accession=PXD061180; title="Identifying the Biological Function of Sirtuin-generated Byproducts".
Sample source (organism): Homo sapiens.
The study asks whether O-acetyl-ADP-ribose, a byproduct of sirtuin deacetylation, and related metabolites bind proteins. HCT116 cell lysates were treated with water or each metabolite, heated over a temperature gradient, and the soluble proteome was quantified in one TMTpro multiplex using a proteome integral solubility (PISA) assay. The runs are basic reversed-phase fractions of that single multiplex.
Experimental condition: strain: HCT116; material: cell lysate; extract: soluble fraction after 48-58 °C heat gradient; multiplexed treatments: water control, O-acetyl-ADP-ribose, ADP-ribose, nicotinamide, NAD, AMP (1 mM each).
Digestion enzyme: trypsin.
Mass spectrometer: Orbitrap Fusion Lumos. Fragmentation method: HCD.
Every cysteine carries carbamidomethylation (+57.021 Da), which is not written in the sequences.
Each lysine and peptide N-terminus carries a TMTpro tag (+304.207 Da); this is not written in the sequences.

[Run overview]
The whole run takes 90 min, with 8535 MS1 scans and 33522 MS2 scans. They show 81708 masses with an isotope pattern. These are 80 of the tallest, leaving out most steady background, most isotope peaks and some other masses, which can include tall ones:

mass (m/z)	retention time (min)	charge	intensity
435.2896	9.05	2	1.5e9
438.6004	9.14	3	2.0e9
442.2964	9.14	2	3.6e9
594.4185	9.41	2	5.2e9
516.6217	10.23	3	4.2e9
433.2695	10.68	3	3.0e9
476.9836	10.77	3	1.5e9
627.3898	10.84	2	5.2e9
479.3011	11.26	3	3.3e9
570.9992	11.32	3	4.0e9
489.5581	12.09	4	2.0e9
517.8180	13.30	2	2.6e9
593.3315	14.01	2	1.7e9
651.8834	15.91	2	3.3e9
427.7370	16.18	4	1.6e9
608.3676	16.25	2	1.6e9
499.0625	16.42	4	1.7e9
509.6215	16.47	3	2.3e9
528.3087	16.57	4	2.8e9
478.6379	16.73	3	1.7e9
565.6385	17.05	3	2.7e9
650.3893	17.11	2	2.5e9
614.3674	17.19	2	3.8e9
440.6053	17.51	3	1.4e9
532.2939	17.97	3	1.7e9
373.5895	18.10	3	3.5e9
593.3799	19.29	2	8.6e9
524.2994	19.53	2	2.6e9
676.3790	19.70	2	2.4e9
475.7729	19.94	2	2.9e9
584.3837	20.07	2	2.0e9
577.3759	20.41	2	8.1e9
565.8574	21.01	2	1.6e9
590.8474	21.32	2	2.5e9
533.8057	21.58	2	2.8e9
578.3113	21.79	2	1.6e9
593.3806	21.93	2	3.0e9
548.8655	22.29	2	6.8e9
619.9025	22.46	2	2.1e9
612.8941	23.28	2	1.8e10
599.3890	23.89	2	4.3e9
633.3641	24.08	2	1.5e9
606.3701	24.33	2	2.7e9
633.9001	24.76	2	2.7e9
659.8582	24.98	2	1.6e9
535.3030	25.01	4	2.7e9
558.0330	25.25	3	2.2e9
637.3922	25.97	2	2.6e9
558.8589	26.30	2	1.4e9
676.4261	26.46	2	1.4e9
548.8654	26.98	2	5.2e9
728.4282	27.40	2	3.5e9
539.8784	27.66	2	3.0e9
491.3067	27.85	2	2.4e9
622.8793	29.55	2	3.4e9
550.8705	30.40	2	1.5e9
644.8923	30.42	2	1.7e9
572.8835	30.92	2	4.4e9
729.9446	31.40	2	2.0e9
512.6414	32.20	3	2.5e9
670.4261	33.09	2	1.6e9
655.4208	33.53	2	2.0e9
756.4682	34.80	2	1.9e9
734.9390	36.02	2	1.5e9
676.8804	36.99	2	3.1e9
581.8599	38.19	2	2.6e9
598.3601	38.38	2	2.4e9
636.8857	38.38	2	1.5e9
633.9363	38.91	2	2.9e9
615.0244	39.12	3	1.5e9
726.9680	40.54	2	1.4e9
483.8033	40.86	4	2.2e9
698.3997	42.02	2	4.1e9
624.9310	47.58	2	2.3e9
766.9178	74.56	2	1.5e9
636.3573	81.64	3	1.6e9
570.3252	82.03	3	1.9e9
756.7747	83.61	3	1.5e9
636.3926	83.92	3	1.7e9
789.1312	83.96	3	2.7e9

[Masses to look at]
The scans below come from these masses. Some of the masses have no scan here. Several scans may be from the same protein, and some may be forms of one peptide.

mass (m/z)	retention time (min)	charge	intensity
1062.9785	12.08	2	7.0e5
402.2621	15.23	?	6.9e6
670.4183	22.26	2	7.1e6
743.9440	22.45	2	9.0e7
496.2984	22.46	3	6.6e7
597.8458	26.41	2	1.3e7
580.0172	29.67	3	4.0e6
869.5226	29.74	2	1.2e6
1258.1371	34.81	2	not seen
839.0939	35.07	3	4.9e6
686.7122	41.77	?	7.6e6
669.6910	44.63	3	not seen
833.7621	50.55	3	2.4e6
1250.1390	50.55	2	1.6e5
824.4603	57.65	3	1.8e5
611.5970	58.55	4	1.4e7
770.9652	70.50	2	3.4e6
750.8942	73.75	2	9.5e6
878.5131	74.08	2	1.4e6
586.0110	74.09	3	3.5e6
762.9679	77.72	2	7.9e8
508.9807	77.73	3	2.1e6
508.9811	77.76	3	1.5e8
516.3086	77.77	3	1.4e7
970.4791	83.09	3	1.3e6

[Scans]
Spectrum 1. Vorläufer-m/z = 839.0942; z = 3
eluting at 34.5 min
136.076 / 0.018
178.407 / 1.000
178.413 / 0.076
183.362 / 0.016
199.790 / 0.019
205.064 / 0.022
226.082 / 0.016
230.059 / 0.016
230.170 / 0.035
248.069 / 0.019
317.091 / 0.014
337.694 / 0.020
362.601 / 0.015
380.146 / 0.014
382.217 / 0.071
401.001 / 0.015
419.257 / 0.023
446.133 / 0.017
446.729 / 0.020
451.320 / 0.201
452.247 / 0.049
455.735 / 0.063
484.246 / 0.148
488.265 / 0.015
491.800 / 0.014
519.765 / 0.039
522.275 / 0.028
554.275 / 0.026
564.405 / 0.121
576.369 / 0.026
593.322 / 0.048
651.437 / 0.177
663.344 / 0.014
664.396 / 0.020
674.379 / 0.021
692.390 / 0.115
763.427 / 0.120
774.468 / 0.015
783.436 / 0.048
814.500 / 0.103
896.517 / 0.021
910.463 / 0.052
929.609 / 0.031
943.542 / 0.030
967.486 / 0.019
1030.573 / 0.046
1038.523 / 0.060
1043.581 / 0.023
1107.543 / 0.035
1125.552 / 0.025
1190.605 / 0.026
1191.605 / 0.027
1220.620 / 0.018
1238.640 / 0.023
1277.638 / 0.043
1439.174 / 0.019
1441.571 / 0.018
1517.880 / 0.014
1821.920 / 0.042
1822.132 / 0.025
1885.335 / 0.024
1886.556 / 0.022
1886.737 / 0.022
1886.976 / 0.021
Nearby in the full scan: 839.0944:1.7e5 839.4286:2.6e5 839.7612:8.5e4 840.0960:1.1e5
Interpreted peaks:
- imm(Y), 136.076
- SEY internal, 380.146
- b1, 419.257
- y1, 451.320
- y2, 564.405
- b3, 593.322
- y3, 651.437
- a4, 664.396
- b4-H2O, 674.379
- b4, 692.390
- b5, 763.427
- y4, 814.500
- b6, 910.463
- y5, 943.542
- b7, 967.486
- y6, 1030.573
- b8, 1038.523
- b9-H2O, 1107.543
- b9, 1125.552
- y7, 1190.605
- y7 iso1, 1191.605
- b10-H2O, 1220.620
- b10, 1238.640
- y8, 1277.638
ID: NSSVAM(ox)GASLSCSEYSLK
Probability correct: 0.99
Protein: Copper homeostasis protein cutC homolog (CUTC, Q9NTM9)

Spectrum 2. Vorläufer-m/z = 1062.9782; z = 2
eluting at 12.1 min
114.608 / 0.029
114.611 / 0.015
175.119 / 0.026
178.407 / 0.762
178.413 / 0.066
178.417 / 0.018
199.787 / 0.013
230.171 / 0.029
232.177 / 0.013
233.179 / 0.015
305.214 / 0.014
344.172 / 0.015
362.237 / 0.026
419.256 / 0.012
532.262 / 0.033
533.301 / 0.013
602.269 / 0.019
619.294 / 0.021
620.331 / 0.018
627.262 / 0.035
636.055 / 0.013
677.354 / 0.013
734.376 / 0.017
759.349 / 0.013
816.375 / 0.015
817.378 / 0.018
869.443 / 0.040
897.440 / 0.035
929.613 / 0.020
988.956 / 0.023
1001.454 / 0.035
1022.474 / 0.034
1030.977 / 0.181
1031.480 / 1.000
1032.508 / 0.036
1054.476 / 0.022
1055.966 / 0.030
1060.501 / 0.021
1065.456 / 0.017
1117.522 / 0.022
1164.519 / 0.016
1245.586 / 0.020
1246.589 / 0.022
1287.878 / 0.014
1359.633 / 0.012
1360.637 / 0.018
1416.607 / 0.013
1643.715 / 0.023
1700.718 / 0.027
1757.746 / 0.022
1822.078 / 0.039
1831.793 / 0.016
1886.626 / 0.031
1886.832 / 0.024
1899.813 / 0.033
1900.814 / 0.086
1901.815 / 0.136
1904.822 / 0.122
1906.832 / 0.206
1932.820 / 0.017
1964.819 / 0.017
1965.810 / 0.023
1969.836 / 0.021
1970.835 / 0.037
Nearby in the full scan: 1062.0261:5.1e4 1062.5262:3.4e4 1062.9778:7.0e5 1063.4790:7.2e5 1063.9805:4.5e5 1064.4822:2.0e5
Interpreted peaks:
- y1, 175.119
- tag ion, 305.214
- y2-NH3, 344.172
- b1, 362.237
- b2, 419.256
- y5, 532.262
- b4, 533.301
- y6-NH3, 602.269
- y6, 619.294
- b5, 620.331
- b6, 677.354
- b7, 734.376
- y8-CH4SO, 759.349
- y9-CH4SO, 816.375
- a8, 869.443
- b8, 897.440
- y11-CH4SO, 1001.454
- precursor-CH4SO^2+, 1030.977
- a9, 1032.508
- precursor-NH3^2+, 1054.476
- b9, 1060.501
- y11, 1065.456
- b10, 1117.522
- y12-CH4SO, 1164.519
- b11, 1245.586
- b11 iso1, 1246.589
- b13, 1359.633
- b13 iso1, 1360.637
- b19-CH4SO, 1886.832
- b19-H2O, 1932.820
ID: GGGGSGGYYGQGGM(ox)SGGGWR
Probability correct: 0.90
Protein: Heterogeneous nuclear ribonucleoprotein H3 (HNRNPH3, P31942)

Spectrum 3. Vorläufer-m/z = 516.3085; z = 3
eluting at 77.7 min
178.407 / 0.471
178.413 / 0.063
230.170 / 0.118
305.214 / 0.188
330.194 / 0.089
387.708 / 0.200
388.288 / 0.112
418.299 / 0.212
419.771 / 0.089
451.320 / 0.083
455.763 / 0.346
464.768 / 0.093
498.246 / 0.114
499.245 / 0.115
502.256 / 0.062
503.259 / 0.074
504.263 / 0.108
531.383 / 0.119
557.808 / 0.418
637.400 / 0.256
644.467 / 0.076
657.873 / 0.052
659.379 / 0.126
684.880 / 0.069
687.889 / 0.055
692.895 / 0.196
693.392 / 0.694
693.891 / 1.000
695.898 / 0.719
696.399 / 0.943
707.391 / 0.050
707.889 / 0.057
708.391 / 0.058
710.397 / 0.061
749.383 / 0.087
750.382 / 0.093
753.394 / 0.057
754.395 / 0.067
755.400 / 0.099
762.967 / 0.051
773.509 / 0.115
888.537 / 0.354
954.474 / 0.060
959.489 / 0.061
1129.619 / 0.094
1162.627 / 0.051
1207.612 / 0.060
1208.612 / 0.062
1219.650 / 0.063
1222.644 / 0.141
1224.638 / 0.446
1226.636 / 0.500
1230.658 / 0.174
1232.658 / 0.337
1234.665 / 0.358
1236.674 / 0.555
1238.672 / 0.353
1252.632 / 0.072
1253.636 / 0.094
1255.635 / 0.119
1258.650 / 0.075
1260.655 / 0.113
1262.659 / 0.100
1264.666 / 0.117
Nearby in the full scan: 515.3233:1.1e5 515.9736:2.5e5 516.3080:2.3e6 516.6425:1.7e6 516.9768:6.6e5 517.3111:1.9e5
Interpreted peaks: none
ID: no confident match

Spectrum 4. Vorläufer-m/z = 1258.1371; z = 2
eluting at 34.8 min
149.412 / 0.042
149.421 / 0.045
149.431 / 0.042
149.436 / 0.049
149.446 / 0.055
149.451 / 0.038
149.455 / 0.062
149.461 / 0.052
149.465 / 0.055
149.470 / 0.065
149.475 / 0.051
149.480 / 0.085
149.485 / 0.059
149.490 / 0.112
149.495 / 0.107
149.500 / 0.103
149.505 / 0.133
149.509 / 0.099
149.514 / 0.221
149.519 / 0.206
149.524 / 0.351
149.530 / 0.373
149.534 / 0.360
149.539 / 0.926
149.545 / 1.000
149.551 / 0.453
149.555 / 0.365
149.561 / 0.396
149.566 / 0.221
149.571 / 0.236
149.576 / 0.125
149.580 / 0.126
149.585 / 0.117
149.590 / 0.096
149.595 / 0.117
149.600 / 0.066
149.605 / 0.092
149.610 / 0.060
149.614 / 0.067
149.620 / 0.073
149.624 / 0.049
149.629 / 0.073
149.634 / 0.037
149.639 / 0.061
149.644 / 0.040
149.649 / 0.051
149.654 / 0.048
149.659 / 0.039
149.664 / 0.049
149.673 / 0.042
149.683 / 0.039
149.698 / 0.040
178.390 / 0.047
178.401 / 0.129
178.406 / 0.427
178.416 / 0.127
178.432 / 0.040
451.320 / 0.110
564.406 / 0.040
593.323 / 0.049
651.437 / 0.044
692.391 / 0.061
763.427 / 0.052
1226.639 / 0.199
Same neutral mass as scan 1, in a different charge state and at about the same time. Recurring here: that scan's b3, b4, b5, y1, y2 and y3.
Interpreted peaks:
- y1, 451.320
- y2, 564.406
- b3, 593.323
- y3, 651.437
- b4, 692.391
- b5, 763.427
ID: NSSVAM(ox)GASLSCSEYSLK
Probability correct: 0.90
Protein: Copper homeostasis protein cutC homolog (CUTC, Q9NTM9)

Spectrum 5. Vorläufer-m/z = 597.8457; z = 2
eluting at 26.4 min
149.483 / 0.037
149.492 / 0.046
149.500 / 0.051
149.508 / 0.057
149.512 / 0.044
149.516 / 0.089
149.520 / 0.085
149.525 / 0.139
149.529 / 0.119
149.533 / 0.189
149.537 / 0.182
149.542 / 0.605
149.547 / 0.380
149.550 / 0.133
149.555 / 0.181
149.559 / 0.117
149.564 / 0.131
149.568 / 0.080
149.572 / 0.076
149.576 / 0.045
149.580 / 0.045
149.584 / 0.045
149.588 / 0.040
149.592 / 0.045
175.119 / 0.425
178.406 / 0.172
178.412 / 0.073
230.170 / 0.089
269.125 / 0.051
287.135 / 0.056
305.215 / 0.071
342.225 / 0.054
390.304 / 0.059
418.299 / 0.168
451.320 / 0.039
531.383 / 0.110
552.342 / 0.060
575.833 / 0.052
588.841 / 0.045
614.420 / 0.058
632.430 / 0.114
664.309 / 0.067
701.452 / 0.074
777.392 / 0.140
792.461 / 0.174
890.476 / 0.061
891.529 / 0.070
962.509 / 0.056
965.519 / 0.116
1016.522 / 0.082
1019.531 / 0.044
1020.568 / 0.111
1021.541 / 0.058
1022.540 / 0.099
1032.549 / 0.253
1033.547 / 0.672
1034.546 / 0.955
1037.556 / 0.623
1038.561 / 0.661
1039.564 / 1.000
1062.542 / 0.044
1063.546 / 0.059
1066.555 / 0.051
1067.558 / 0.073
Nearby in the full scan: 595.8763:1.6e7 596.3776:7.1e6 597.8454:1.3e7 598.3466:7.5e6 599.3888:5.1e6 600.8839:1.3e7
Interpreted peaks:
- y1, 175.119
- y2-NH3, 287.135
- tag ion, 305.215
- a1, 390.304
- b1, 418.299
- b2, 531.383
- precursor-H2O^2+, 588.841
- b3-H2O, 614.420
- b3, 632.430
- y5, 664.309
- y6, 777.392
- b4, 792.461
- b5, 891.529
- b6, 1020.568
ID: LLTCVER
Probability correct: 0.99
Protein: Serine/threonine-protein phosphatase 6 regulatory subunit 1 (PPP6R1, Q9UPN7)

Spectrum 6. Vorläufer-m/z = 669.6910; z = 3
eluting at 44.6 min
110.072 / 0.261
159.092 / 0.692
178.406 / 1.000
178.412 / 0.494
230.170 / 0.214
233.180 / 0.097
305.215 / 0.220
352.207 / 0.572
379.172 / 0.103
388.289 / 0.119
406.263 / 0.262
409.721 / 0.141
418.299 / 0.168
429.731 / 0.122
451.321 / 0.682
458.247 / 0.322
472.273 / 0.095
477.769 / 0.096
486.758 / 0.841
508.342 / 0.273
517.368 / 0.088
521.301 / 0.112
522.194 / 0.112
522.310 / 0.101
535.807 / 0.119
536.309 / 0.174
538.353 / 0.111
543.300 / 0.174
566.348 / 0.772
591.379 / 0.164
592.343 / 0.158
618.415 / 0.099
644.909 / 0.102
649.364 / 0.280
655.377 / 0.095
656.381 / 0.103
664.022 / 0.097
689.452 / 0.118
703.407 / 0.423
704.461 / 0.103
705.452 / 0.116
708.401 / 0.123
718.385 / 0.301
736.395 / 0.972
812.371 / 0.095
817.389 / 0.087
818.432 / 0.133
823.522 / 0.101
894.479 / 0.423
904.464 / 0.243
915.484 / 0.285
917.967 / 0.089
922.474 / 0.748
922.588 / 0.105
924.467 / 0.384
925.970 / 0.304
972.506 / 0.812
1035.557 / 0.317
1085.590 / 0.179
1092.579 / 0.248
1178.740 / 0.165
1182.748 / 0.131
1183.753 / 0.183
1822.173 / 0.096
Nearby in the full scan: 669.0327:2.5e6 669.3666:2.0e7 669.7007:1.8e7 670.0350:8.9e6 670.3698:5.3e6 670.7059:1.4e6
Interpreted peaks:
- imm(H), 110.072
- imm(W), 159.092
- tag ion, 305.215
- y3^2+, 352.207
- b1, 406.263
- y4^2+, 409.721
- y1, 451.321
- y5^2+, 458.247
- y6^2+, 486.758
- y7^2+, 543.300
- y2, 566.348
- b2, 592.343
- b3, 649.364
- precursor-NH3^3+, 664.022
- y3, 703.407
- a4, 708.401
- b4-H2O, 718.385
- b4, 736.395
- y4, 818.432
- a5, 894.479
- b5-H2O, 904.464
- y5, 915.484
- b5, 922.474
- y6, 972.506
- b6, 1035.557
- y7, 1085.590
- b7, 1092.579
ID: TWGSWIGPDHDK
Probability correct: 0.99
Protein: Glucosidase 2 subunit beta (PRKCSH, P14314)

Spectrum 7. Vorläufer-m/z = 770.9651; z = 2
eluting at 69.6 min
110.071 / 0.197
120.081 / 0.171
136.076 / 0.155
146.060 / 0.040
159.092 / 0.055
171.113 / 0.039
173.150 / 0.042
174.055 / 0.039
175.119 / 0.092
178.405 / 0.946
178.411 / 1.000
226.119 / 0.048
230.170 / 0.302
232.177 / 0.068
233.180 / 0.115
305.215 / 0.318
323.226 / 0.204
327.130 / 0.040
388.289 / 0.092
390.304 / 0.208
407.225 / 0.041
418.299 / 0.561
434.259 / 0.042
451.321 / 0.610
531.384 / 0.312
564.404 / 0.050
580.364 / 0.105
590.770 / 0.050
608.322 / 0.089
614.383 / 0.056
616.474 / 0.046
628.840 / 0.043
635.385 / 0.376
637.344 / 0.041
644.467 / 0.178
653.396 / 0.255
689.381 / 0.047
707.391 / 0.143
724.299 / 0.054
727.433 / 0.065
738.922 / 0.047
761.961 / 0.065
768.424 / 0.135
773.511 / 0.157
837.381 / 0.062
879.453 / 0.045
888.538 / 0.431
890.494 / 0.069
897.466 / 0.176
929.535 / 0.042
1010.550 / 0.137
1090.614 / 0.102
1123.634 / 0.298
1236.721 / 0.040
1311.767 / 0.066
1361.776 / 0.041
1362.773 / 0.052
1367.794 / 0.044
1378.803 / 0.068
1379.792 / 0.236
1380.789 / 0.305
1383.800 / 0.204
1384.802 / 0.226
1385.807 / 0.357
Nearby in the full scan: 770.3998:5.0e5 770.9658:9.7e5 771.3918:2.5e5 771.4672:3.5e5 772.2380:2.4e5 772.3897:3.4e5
Interpreted peaks:
- imm(W), 159.092
- tag ion, 305.215
- a1, 390.304
- b1, 418.299
- y1, 451.321
- b2, 531.384
- a3, 616.474
- y2-H2O, 635.385
- b3, 644.467
- y2, 653.396
- precursor-H2O^2+, 761.961
- y3, 768.424
- b4, 773.511
- y4-H2O, 879.453
- b5, 888.538
- y4, 897.466
- y5, 1010.550
- b6, 1090.614
- y6, 1123.634
ID: ILIEDW(ox)K
Probability correct: 0.90
Protein: Glucosidase 2 subunit beta (PRKCSH, P14314)

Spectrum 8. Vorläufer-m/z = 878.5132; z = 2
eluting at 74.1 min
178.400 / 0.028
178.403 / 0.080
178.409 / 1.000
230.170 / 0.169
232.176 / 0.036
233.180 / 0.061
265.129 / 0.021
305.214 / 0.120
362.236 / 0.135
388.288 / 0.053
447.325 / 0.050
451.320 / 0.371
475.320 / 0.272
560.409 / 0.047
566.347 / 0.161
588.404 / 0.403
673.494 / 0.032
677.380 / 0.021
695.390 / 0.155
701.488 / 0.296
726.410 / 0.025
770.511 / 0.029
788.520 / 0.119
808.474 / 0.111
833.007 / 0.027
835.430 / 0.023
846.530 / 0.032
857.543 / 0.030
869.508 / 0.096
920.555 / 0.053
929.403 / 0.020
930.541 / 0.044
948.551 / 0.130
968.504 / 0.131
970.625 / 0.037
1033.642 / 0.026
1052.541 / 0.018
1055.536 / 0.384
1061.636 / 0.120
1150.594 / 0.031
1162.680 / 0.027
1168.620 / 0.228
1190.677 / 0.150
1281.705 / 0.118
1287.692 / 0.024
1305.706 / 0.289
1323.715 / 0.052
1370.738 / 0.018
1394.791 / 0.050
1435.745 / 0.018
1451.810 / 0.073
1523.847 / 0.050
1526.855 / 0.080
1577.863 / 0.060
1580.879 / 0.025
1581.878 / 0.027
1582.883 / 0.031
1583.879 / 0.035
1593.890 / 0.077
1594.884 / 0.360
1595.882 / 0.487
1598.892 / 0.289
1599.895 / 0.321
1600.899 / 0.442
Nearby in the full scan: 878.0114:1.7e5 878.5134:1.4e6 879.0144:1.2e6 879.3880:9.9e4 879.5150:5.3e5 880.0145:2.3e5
Interpreted peaks:
- tag ion, 305.214
- b1, 362.236
- a2, 447.325
- y1, 451.320
- b2, 475.320
- a3, 560.409
- y2, 566.347
- b3, 588.404
- a4, 673.494
- y3-H2O, 677.380
- y3, 695.390
- b4, 701.488
- b5-H2O, 770.511
- b5, 788.520
- y4, 808.474
- precursor-H2O^2+, 869.508
- a6, 920.555
- b6-H2O, 930.541
- b6, 948.551
- y5, 968.504
- a7, 1033.642
- y6, 1055.536
- b7, 1061.636
- a8, 1162.680
- y7, 1168.620
- b8, 1190.677
- y8, 1281.705
- b9-H2O, 1287.692
- b9, 1305.706
- y9, 1394.791
ID: GLLLSCIEDK
Probability correct: 0.99
Protein: 2-oxoisovalerate dehydrogenase subunit beta, mitochondrial (BCKDHB, P21953)

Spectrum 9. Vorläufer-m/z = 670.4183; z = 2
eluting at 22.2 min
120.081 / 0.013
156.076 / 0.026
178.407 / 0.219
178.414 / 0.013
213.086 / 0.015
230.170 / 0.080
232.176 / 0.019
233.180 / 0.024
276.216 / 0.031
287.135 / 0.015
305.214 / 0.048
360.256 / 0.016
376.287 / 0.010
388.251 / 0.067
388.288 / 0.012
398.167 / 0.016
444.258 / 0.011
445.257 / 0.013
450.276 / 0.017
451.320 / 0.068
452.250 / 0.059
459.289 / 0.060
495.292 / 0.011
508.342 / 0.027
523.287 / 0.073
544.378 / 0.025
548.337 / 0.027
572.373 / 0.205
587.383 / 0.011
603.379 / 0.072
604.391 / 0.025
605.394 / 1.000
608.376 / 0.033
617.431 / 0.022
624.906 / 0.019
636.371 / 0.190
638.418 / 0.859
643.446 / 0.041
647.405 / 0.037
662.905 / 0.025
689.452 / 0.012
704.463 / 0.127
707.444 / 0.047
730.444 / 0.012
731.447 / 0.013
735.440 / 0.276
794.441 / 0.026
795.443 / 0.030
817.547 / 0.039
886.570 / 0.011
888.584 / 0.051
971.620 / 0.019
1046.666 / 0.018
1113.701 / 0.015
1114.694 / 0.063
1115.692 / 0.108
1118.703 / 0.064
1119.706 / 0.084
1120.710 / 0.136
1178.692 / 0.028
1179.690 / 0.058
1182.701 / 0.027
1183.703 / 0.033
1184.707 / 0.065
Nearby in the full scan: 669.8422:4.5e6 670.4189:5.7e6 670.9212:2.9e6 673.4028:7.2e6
Interpreted peaks:
- tag ion, 305.214
- y1, 451.320
- b1, 452.250
- b2-CH4SO, 459.289
- a2, 495.292
- y2, 508.342
- b2, 523.287
- b3-CH4SO, 572.373
- y3-H2O, 587.383
- y3, 605.394
- a3, 608.376
- b3, 636.371
- precursor-CH4SO^2+, 638.418
- y4, 704.463
- a4, 707.444
- b4, 735.440
- y5, 817.547
- y6, 888.584
ID: M(ox)ALVPGK
Probability correct: 0.99
Protein: Leucine--tRNA ligase, mitochondrial (LARS2, Q15031)

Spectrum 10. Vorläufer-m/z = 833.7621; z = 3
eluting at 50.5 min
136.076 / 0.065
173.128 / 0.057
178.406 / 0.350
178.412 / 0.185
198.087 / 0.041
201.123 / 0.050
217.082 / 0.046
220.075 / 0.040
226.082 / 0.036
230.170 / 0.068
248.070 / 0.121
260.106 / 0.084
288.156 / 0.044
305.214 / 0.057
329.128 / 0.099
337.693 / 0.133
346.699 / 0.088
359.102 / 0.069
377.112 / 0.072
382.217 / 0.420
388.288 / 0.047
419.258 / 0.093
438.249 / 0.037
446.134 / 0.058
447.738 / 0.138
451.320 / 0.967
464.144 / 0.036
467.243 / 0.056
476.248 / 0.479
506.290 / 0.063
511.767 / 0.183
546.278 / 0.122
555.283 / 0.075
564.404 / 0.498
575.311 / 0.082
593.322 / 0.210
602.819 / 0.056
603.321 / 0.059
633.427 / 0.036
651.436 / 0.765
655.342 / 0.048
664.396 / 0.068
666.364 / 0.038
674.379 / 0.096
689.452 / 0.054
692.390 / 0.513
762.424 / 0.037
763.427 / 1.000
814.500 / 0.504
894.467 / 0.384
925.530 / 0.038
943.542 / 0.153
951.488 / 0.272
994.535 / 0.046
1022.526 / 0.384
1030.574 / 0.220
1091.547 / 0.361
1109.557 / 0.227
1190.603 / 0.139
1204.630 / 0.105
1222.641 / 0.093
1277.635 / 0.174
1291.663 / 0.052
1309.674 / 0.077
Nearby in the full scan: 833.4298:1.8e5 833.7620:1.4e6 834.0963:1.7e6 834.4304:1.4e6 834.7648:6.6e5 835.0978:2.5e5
Relative to scan 4, the neutral mass is about 16.00 Da lighter. Recurring here: that scan's b3, b4, b5, y1, y2 and y3.
Interpreted peaks:
- imm(Y), 136.076
- SL-CO internal, 173.128
- SL internal, 201.123
- SE internal, 217.082
- SC-CO internal, 220.075
- SC internal, 248.070
- AMG internal, 260.106
- SLS internal, 288.156
- tag ion, 305.214
- CSE-H2O internal, 359.102
- CSE internal, 377.112
- b1, 419.258
- y1, 451.320
- SCSE internal, 464.144
- b2, 506.290
- y2, 564.404
- b3-H2O, 575.311
- b3, 593.322
- y3-H2O, 633.427
- y3, 651.436
- a4, 664.396
- b4-H2O, 674.379
- b4, 692.390
- b5, 763.427
- y4, 814.500
- b6, 894.467
- y5-H2O, 925.530
- y5, 943.542
- b7, 951.488
- a8, 994.535
- b8, 1022.526
- y6, 1030.574
- b9-H2O, 1091.547
- b9, 1109.557
- y7, 1190.603
- b10-H2O, 1204.630
- b10, 1222.641
- y8, 1277.635
- b11-H2O, 1291.663
- b11, 1309.674
ID: NSSVAMGASLSCSEYSLK
Probability correct: 0.99
Protein: Copper homeostasis protein cutC homolog (CUTC, Q9NTM9)

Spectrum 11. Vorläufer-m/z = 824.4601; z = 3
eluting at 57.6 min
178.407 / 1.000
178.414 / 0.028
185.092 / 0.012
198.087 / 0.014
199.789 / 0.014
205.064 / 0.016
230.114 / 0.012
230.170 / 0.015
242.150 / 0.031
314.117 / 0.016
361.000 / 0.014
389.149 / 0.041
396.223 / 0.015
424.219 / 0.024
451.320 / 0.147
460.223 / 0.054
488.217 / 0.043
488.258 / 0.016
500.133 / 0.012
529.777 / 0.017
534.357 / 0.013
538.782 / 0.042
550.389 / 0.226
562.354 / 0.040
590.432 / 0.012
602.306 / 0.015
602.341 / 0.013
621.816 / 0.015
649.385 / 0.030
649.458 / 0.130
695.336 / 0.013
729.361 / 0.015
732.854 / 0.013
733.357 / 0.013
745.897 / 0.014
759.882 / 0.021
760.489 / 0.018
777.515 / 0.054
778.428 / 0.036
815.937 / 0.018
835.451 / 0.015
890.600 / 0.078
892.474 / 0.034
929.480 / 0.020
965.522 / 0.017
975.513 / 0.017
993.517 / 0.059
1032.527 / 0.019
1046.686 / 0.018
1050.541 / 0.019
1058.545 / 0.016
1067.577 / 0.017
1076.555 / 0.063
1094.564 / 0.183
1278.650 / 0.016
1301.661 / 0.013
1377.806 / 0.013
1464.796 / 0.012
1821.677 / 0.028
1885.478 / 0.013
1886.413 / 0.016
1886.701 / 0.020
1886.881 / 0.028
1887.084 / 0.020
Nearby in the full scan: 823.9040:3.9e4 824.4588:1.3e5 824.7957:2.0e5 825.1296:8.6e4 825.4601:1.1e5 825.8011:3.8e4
Interpreted peaks:
- PSM(ox)G internal, 389.149
- y1, 451.320
- PSM(ox)GV internal, 488.217
- a3, 534.357
- y2, 550.389
- b3, 562.354
- b4, 649.385
- y3, 649.458
- y4-NH3, 760.489
- y4, 777.515
- b5, 778.428
- b6, 835.451
- y5, 890.600
- b7, 892.474
- a8, 965.522
- b8-H2O, 975.513
- b8, 993.517
- y7, 1046.686
- b9-H2O, 1076.555
- b9, 1094.564
- b11, 1278.650
- y10, 1377.806
ID: SGLSEGGTTPSM(ox)GVLQVVK
Probability correct: 0.99
Protein: Copper homeostasis protein cutC homolog (CUTC, Q9NTM9)

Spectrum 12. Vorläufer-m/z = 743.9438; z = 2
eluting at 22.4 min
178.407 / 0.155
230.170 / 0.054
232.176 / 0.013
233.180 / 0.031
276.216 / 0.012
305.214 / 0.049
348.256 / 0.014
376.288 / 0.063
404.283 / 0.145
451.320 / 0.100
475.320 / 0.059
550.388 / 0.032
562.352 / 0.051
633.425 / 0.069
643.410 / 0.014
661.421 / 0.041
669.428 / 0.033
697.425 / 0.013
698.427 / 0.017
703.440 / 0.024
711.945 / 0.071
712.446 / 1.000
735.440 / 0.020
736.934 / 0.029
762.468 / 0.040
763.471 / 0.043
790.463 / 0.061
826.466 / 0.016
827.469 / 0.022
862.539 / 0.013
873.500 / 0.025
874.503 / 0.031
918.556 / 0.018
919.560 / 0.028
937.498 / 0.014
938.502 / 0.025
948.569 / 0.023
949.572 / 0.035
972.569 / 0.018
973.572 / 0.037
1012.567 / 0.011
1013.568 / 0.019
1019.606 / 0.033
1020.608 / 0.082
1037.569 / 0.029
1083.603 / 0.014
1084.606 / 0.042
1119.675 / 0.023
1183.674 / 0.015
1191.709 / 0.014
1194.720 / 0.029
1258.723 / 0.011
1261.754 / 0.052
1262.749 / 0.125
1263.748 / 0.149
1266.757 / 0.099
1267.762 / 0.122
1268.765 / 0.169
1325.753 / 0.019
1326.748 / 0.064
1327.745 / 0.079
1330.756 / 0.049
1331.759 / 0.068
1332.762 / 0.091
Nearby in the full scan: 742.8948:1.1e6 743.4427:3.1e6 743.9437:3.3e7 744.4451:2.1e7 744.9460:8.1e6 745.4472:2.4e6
Interpreted peaks:
- tag ion, 305.214
- a1, 376.288
- b1, 404.283
- y1, 451.320
- b2, 475.320
- y2, 550.388
- b3, 562.352
- a4, 633.425
- b4-H2O, 643.410
- b4, 661.421
- y3, 697.425
- precursor-CH4SO^2+, 711.945
- a5, 762.468
- b5, 790.463
- y4, 826.466
- b6-CH4SO, 873.500
- b6, 937.498
- y6-CH4SO, 948.569
- b7-CH4SO, 972.569
- y6, 1012.567
- y7-CH4SO, 1019.606
- y7, 1083.603
ID: VASVEM(ox)VK
Probability correct: 0.99
Protein: Asparagine synthetase [glutamine-hydrolyzing] (ASNS, P08243)

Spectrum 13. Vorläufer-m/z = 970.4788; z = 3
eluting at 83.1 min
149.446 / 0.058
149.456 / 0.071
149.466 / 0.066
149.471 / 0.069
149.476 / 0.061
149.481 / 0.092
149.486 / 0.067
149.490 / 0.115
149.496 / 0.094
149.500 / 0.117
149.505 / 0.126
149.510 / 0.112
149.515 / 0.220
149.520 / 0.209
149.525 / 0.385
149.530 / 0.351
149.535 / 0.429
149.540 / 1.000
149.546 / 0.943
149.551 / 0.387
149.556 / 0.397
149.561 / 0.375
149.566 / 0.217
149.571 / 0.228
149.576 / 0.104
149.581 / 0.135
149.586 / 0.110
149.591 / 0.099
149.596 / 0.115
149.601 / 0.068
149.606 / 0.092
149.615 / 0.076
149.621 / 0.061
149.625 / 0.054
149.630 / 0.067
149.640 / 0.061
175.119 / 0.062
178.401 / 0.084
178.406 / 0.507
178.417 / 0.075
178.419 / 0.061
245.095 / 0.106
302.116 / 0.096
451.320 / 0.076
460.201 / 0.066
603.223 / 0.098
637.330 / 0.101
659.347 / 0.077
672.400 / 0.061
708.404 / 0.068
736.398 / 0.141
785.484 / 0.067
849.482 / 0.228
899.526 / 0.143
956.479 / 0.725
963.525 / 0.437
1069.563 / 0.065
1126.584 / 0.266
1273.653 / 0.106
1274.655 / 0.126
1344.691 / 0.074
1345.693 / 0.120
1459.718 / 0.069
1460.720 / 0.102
Interpreted peaks:
- y1, 175.119
- PM(ox)G internal, 302.116
- PM(ox)GWD internal, 603.223
- b3, 637.330
- y6, 659.347
- b4-CH4SO, 672.400
- a4, 708.404
- b4, 736.398
- b5-CH4SO, 785.484
- b5, 849.482
- b6-CH4SO, 899.526
- y9, 956.479
- b6, 963.525
- y10, 1069.563
- y11, 1126.584
- y12, 1273.653
- y12 iso1, 1274.655
- y13, 1344.691
- y13 iso1, 1345.693
- y14, 1459.718
- y14 iso1, 1460.720
ID: GM(ox)QVINPM(ox)GWDAFGLPAENAAVER
Probability correct: 0.99
Protein: Leucine--tRNA ligase, mitochondrial (LARS2, Q15031)

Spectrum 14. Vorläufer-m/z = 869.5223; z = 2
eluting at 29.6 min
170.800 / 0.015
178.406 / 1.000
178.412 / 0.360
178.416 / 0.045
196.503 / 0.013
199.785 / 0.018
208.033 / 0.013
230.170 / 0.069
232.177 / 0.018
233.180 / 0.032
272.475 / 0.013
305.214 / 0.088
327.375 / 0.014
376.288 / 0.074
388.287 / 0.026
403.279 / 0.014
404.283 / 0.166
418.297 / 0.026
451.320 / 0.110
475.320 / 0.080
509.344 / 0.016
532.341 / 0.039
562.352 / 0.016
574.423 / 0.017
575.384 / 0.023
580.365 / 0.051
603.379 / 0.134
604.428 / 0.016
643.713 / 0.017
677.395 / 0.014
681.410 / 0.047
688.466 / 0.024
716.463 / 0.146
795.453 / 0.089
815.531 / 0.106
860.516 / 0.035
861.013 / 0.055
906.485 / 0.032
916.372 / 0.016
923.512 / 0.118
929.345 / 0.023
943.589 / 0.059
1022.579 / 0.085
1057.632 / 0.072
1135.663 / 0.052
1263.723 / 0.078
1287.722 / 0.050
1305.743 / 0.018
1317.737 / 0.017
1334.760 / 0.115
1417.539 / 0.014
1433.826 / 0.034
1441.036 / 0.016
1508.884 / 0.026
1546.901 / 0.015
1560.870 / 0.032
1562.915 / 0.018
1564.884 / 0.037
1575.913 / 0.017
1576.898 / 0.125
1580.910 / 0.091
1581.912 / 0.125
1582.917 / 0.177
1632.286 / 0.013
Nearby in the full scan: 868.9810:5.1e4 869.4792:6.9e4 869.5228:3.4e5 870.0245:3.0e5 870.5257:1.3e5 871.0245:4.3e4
Interpreted peaks:
- tag ion, 305.214
- a1, 376.288
- b1, 404.283
- y1, 451.320
- b2, 475.320
- b3, 532.341
- y2-H2O, 562.352
- a4, 575.384
- y2, 580.365
- b4, 603.379
- y3, 681.410
- a5, 688.466
- b5, 716.463
- y4, 795.453
- b6, 815.531
- precursor-H2O^2+, 860.516
- precursor-NH3^2+, 861.013
- y5-NH3, 906.485
- y5, 923.512
- b7, 943.589
- y6, 1022.579
- b8, 1057.632
- y7, 1135.663
- y9, 1263.723
- b10, 1287.722
- y10-NH3, 1317.737
- y10, 1334.760
ID: VAGALVQNTEK
Probability correct: 0.99
Protein: Serine/threonine-protein phosphatase 6 regulatory subunit 1 (PPP6R1, Q9UPN7)

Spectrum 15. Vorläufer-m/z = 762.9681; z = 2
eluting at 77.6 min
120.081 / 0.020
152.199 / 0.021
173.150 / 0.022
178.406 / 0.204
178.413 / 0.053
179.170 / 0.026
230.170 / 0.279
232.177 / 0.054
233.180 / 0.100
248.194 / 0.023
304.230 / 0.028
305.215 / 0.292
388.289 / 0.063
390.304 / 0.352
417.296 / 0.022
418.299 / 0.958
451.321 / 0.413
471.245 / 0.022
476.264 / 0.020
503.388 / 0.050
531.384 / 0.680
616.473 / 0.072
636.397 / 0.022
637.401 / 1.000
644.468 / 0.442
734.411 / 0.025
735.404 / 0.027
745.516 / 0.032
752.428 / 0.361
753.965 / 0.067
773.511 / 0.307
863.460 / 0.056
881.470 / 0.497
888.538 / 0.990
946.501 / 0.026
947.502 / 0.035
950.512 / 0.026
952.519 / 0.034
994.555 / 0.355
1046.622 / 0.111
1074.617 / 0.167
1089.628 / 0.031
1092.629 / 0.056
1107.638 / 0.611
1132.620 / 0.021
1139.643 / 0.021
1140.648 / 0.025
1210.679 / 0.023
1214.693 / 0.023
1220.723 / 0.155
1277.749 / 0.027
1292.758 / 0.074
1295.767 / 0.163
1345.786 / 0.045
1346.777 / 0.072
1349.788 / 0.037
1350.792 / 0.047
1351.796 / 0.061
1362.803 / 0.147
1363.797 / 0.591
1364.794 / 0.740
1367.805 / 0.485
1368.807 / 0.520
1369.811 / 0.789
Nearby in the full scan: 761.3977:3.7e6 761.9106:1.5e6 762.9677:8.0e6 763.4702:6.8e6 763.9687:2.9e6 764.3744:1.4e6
Against scan 7, the neutral mass is about 15.99 Da lighter. Shared peaks include that scan's b1, b2, b3, b4, b5 and y1. Moved by the same mass: scan 7's b6 to 1074.617, y2 to 637.401, y3 to 752.428, y4 to 881.470, y5 to 994.555.
Interpreted peaks:
- tag ion, 305.215
- a1, 390.304
- b1, 418.299
- y1, 451.321
- LIED internal, 471.245
- a2, 503.388
- b2, 531.384
- a3, 616.473
- y2, 637.401
- b3, 644.468
- y3-H2O, 734.411
- y3-NH3, 735.404
- a4, 745.516
- y3, 752.428
- precursor-H2O^2+, 753.965
- b4, 773.511
- y4-H2O, 863.460
- y4, 881.470
- b5, 888.538
- y5, 994.555
- a6, 1046.622
- b6, 1074.617
- y6-H2O, 1089.628
- y6, 1107.638
ID: ILIEDWK
Probability correct: 0.99
Protein: Glucosidase 2 subunit beta (PRKCSH, P14314)

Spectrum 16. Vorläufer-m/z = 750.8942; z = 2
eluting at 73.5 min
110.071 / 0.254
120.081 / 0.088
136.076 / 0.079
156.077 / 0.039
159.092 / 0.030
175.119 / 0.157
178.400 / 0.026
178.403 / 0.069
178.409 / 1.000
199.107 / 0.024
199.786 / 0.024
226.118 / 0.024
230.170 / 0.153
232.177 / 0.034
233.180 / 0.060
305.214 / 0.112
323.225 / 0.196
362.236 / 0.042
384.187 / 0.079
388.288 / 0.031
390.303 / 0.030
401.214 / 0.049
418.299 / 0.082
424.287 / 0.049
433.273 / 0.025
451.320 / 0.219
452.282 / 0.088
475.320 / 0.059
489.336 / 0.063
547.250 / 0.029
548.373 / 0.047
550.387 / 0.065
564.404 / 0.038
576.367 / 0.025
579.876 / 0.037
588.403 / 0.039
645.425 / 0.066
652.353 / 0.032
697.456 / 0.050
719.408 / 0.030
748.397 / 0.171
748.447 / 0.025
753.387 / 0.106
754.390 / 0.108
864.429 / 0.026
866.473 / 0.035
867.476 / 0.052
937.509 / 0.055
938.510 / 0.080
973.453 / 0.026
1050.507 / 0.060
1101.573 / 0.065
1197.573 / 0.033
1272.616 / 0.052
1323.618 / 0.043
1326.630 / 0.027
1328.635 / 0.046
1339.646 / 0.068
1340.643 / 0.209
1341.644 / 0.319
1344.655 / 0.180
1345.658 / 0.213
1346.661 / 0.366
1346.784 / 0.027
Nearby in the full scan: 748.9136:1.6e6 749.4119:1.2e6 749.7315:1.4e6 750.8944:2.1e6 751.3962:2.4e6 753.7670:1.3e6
Interpreted peaks:
- imm(F), 120.081
- imm(Y), 136.076
- imm(W), 159.092
- y1, 175.119
- tag ion, 305.214
- y3-NH3, 384.187
- y3, 401.214
- a1, 424.287
- b1, 452.282
- y4-NH3, 547.250
- y6, 748.397
- b3, 753.387
- b4, 866.473
- b5, 937.509
ID: FWDLAYPER
Probability correct: 0.99
Protein: Phosphoinositide 3-kinase regulatory subunit 4 (PIK3R4, Q99570)

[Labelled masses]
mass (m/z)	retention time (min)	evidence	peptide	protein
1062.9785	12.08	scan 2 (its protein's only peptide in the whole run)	GGGGSGGYYGQGGM(ox)SGGGWR	HNRNPH3 (rests on one peptide)
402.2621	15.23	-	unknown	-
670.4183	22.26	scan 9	M(ox)ALVPGK	LARS2
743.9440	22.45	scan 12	VASVEM(ox)VK	ASNS
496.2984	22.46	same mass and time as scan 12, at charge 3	VASVEM(ox)VK	ASNS
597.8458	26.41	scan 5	LLTCVER	PPP6R1
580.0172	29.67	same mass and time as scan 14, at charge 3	VAGALVQNTEK	PPP6R1
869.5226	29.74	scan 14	VAGALVQNTEK	PPP6R1
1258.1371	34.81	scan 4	NSSVAM(ox)GASLSCSEYSLK	CUTC
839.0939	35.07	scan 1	NSSVAM(ox)GASLSCSEYSLK	CUTC
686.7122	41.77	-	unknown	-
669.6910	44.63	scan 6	TWGSWIGPDHDK	PRKCSH
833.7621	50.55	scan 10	NSSVAMGASLSCSEYSLK	CUTC
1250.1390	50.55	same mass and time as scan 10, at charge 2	NSSVAMGASLSCSEYSLK	CUTC
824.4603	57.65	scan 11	SGLSEGGTTPSM(ox)GVLQVVK	CUTC
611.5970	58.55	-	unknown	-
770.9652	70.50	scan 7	ILIEDW(ox)K	PRKCSH
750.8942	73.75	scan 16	FWDLAYPER	PIK3R4
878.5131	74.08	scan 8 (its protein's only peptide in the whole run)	GLLLSCIEDK	BCKDHB (rests on one peptide)
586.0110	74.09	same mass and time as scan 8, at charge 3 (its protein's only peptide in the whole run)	GLLLSCIEDK	BCKDHB (rests on one peptide)
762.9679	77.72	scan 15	ILIEDWK	PRKCSH
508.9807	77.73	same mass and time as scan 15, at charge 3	ILIEDWK	PRKCSH
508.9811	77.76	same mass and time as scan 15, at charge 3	ILIEDWK	PRKCSH
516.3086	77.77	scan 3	unknown	-
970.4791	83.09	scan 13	GM(ox)QVINPM(ox)GWDAFGLPAENAAVER	LARS2

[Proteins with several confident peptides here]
- Scans 1, 4, 10 and 11: 2 peptides of Copper homeostasis protein cutC homolog (CUTC, Q9NTM9). These scans cover residues 53-71 and 237-254 of its 273 residues.
- Scans 5 and 14: 2 peptides of Serine/threonine-protein phosphatase 6 regulatory subunit 1 (PPP6R1, Q9UPN7). These scans cover residues 169-175 and 470-480 of its 881 residues.
- Scans 6, 7 and 15: 2 peptides of Glucosidase 2 subunit beta (PRKCSH, P14314). These scans cover residues 143-149 and 448-459 of its 528 residues.
- Scans 9 and 13: 2 peptides of Leucine--tRNA ligase, mitochondrial (LARS2, Q15031). These scans cover residues 119-142 and 333-339 of its 903 residues.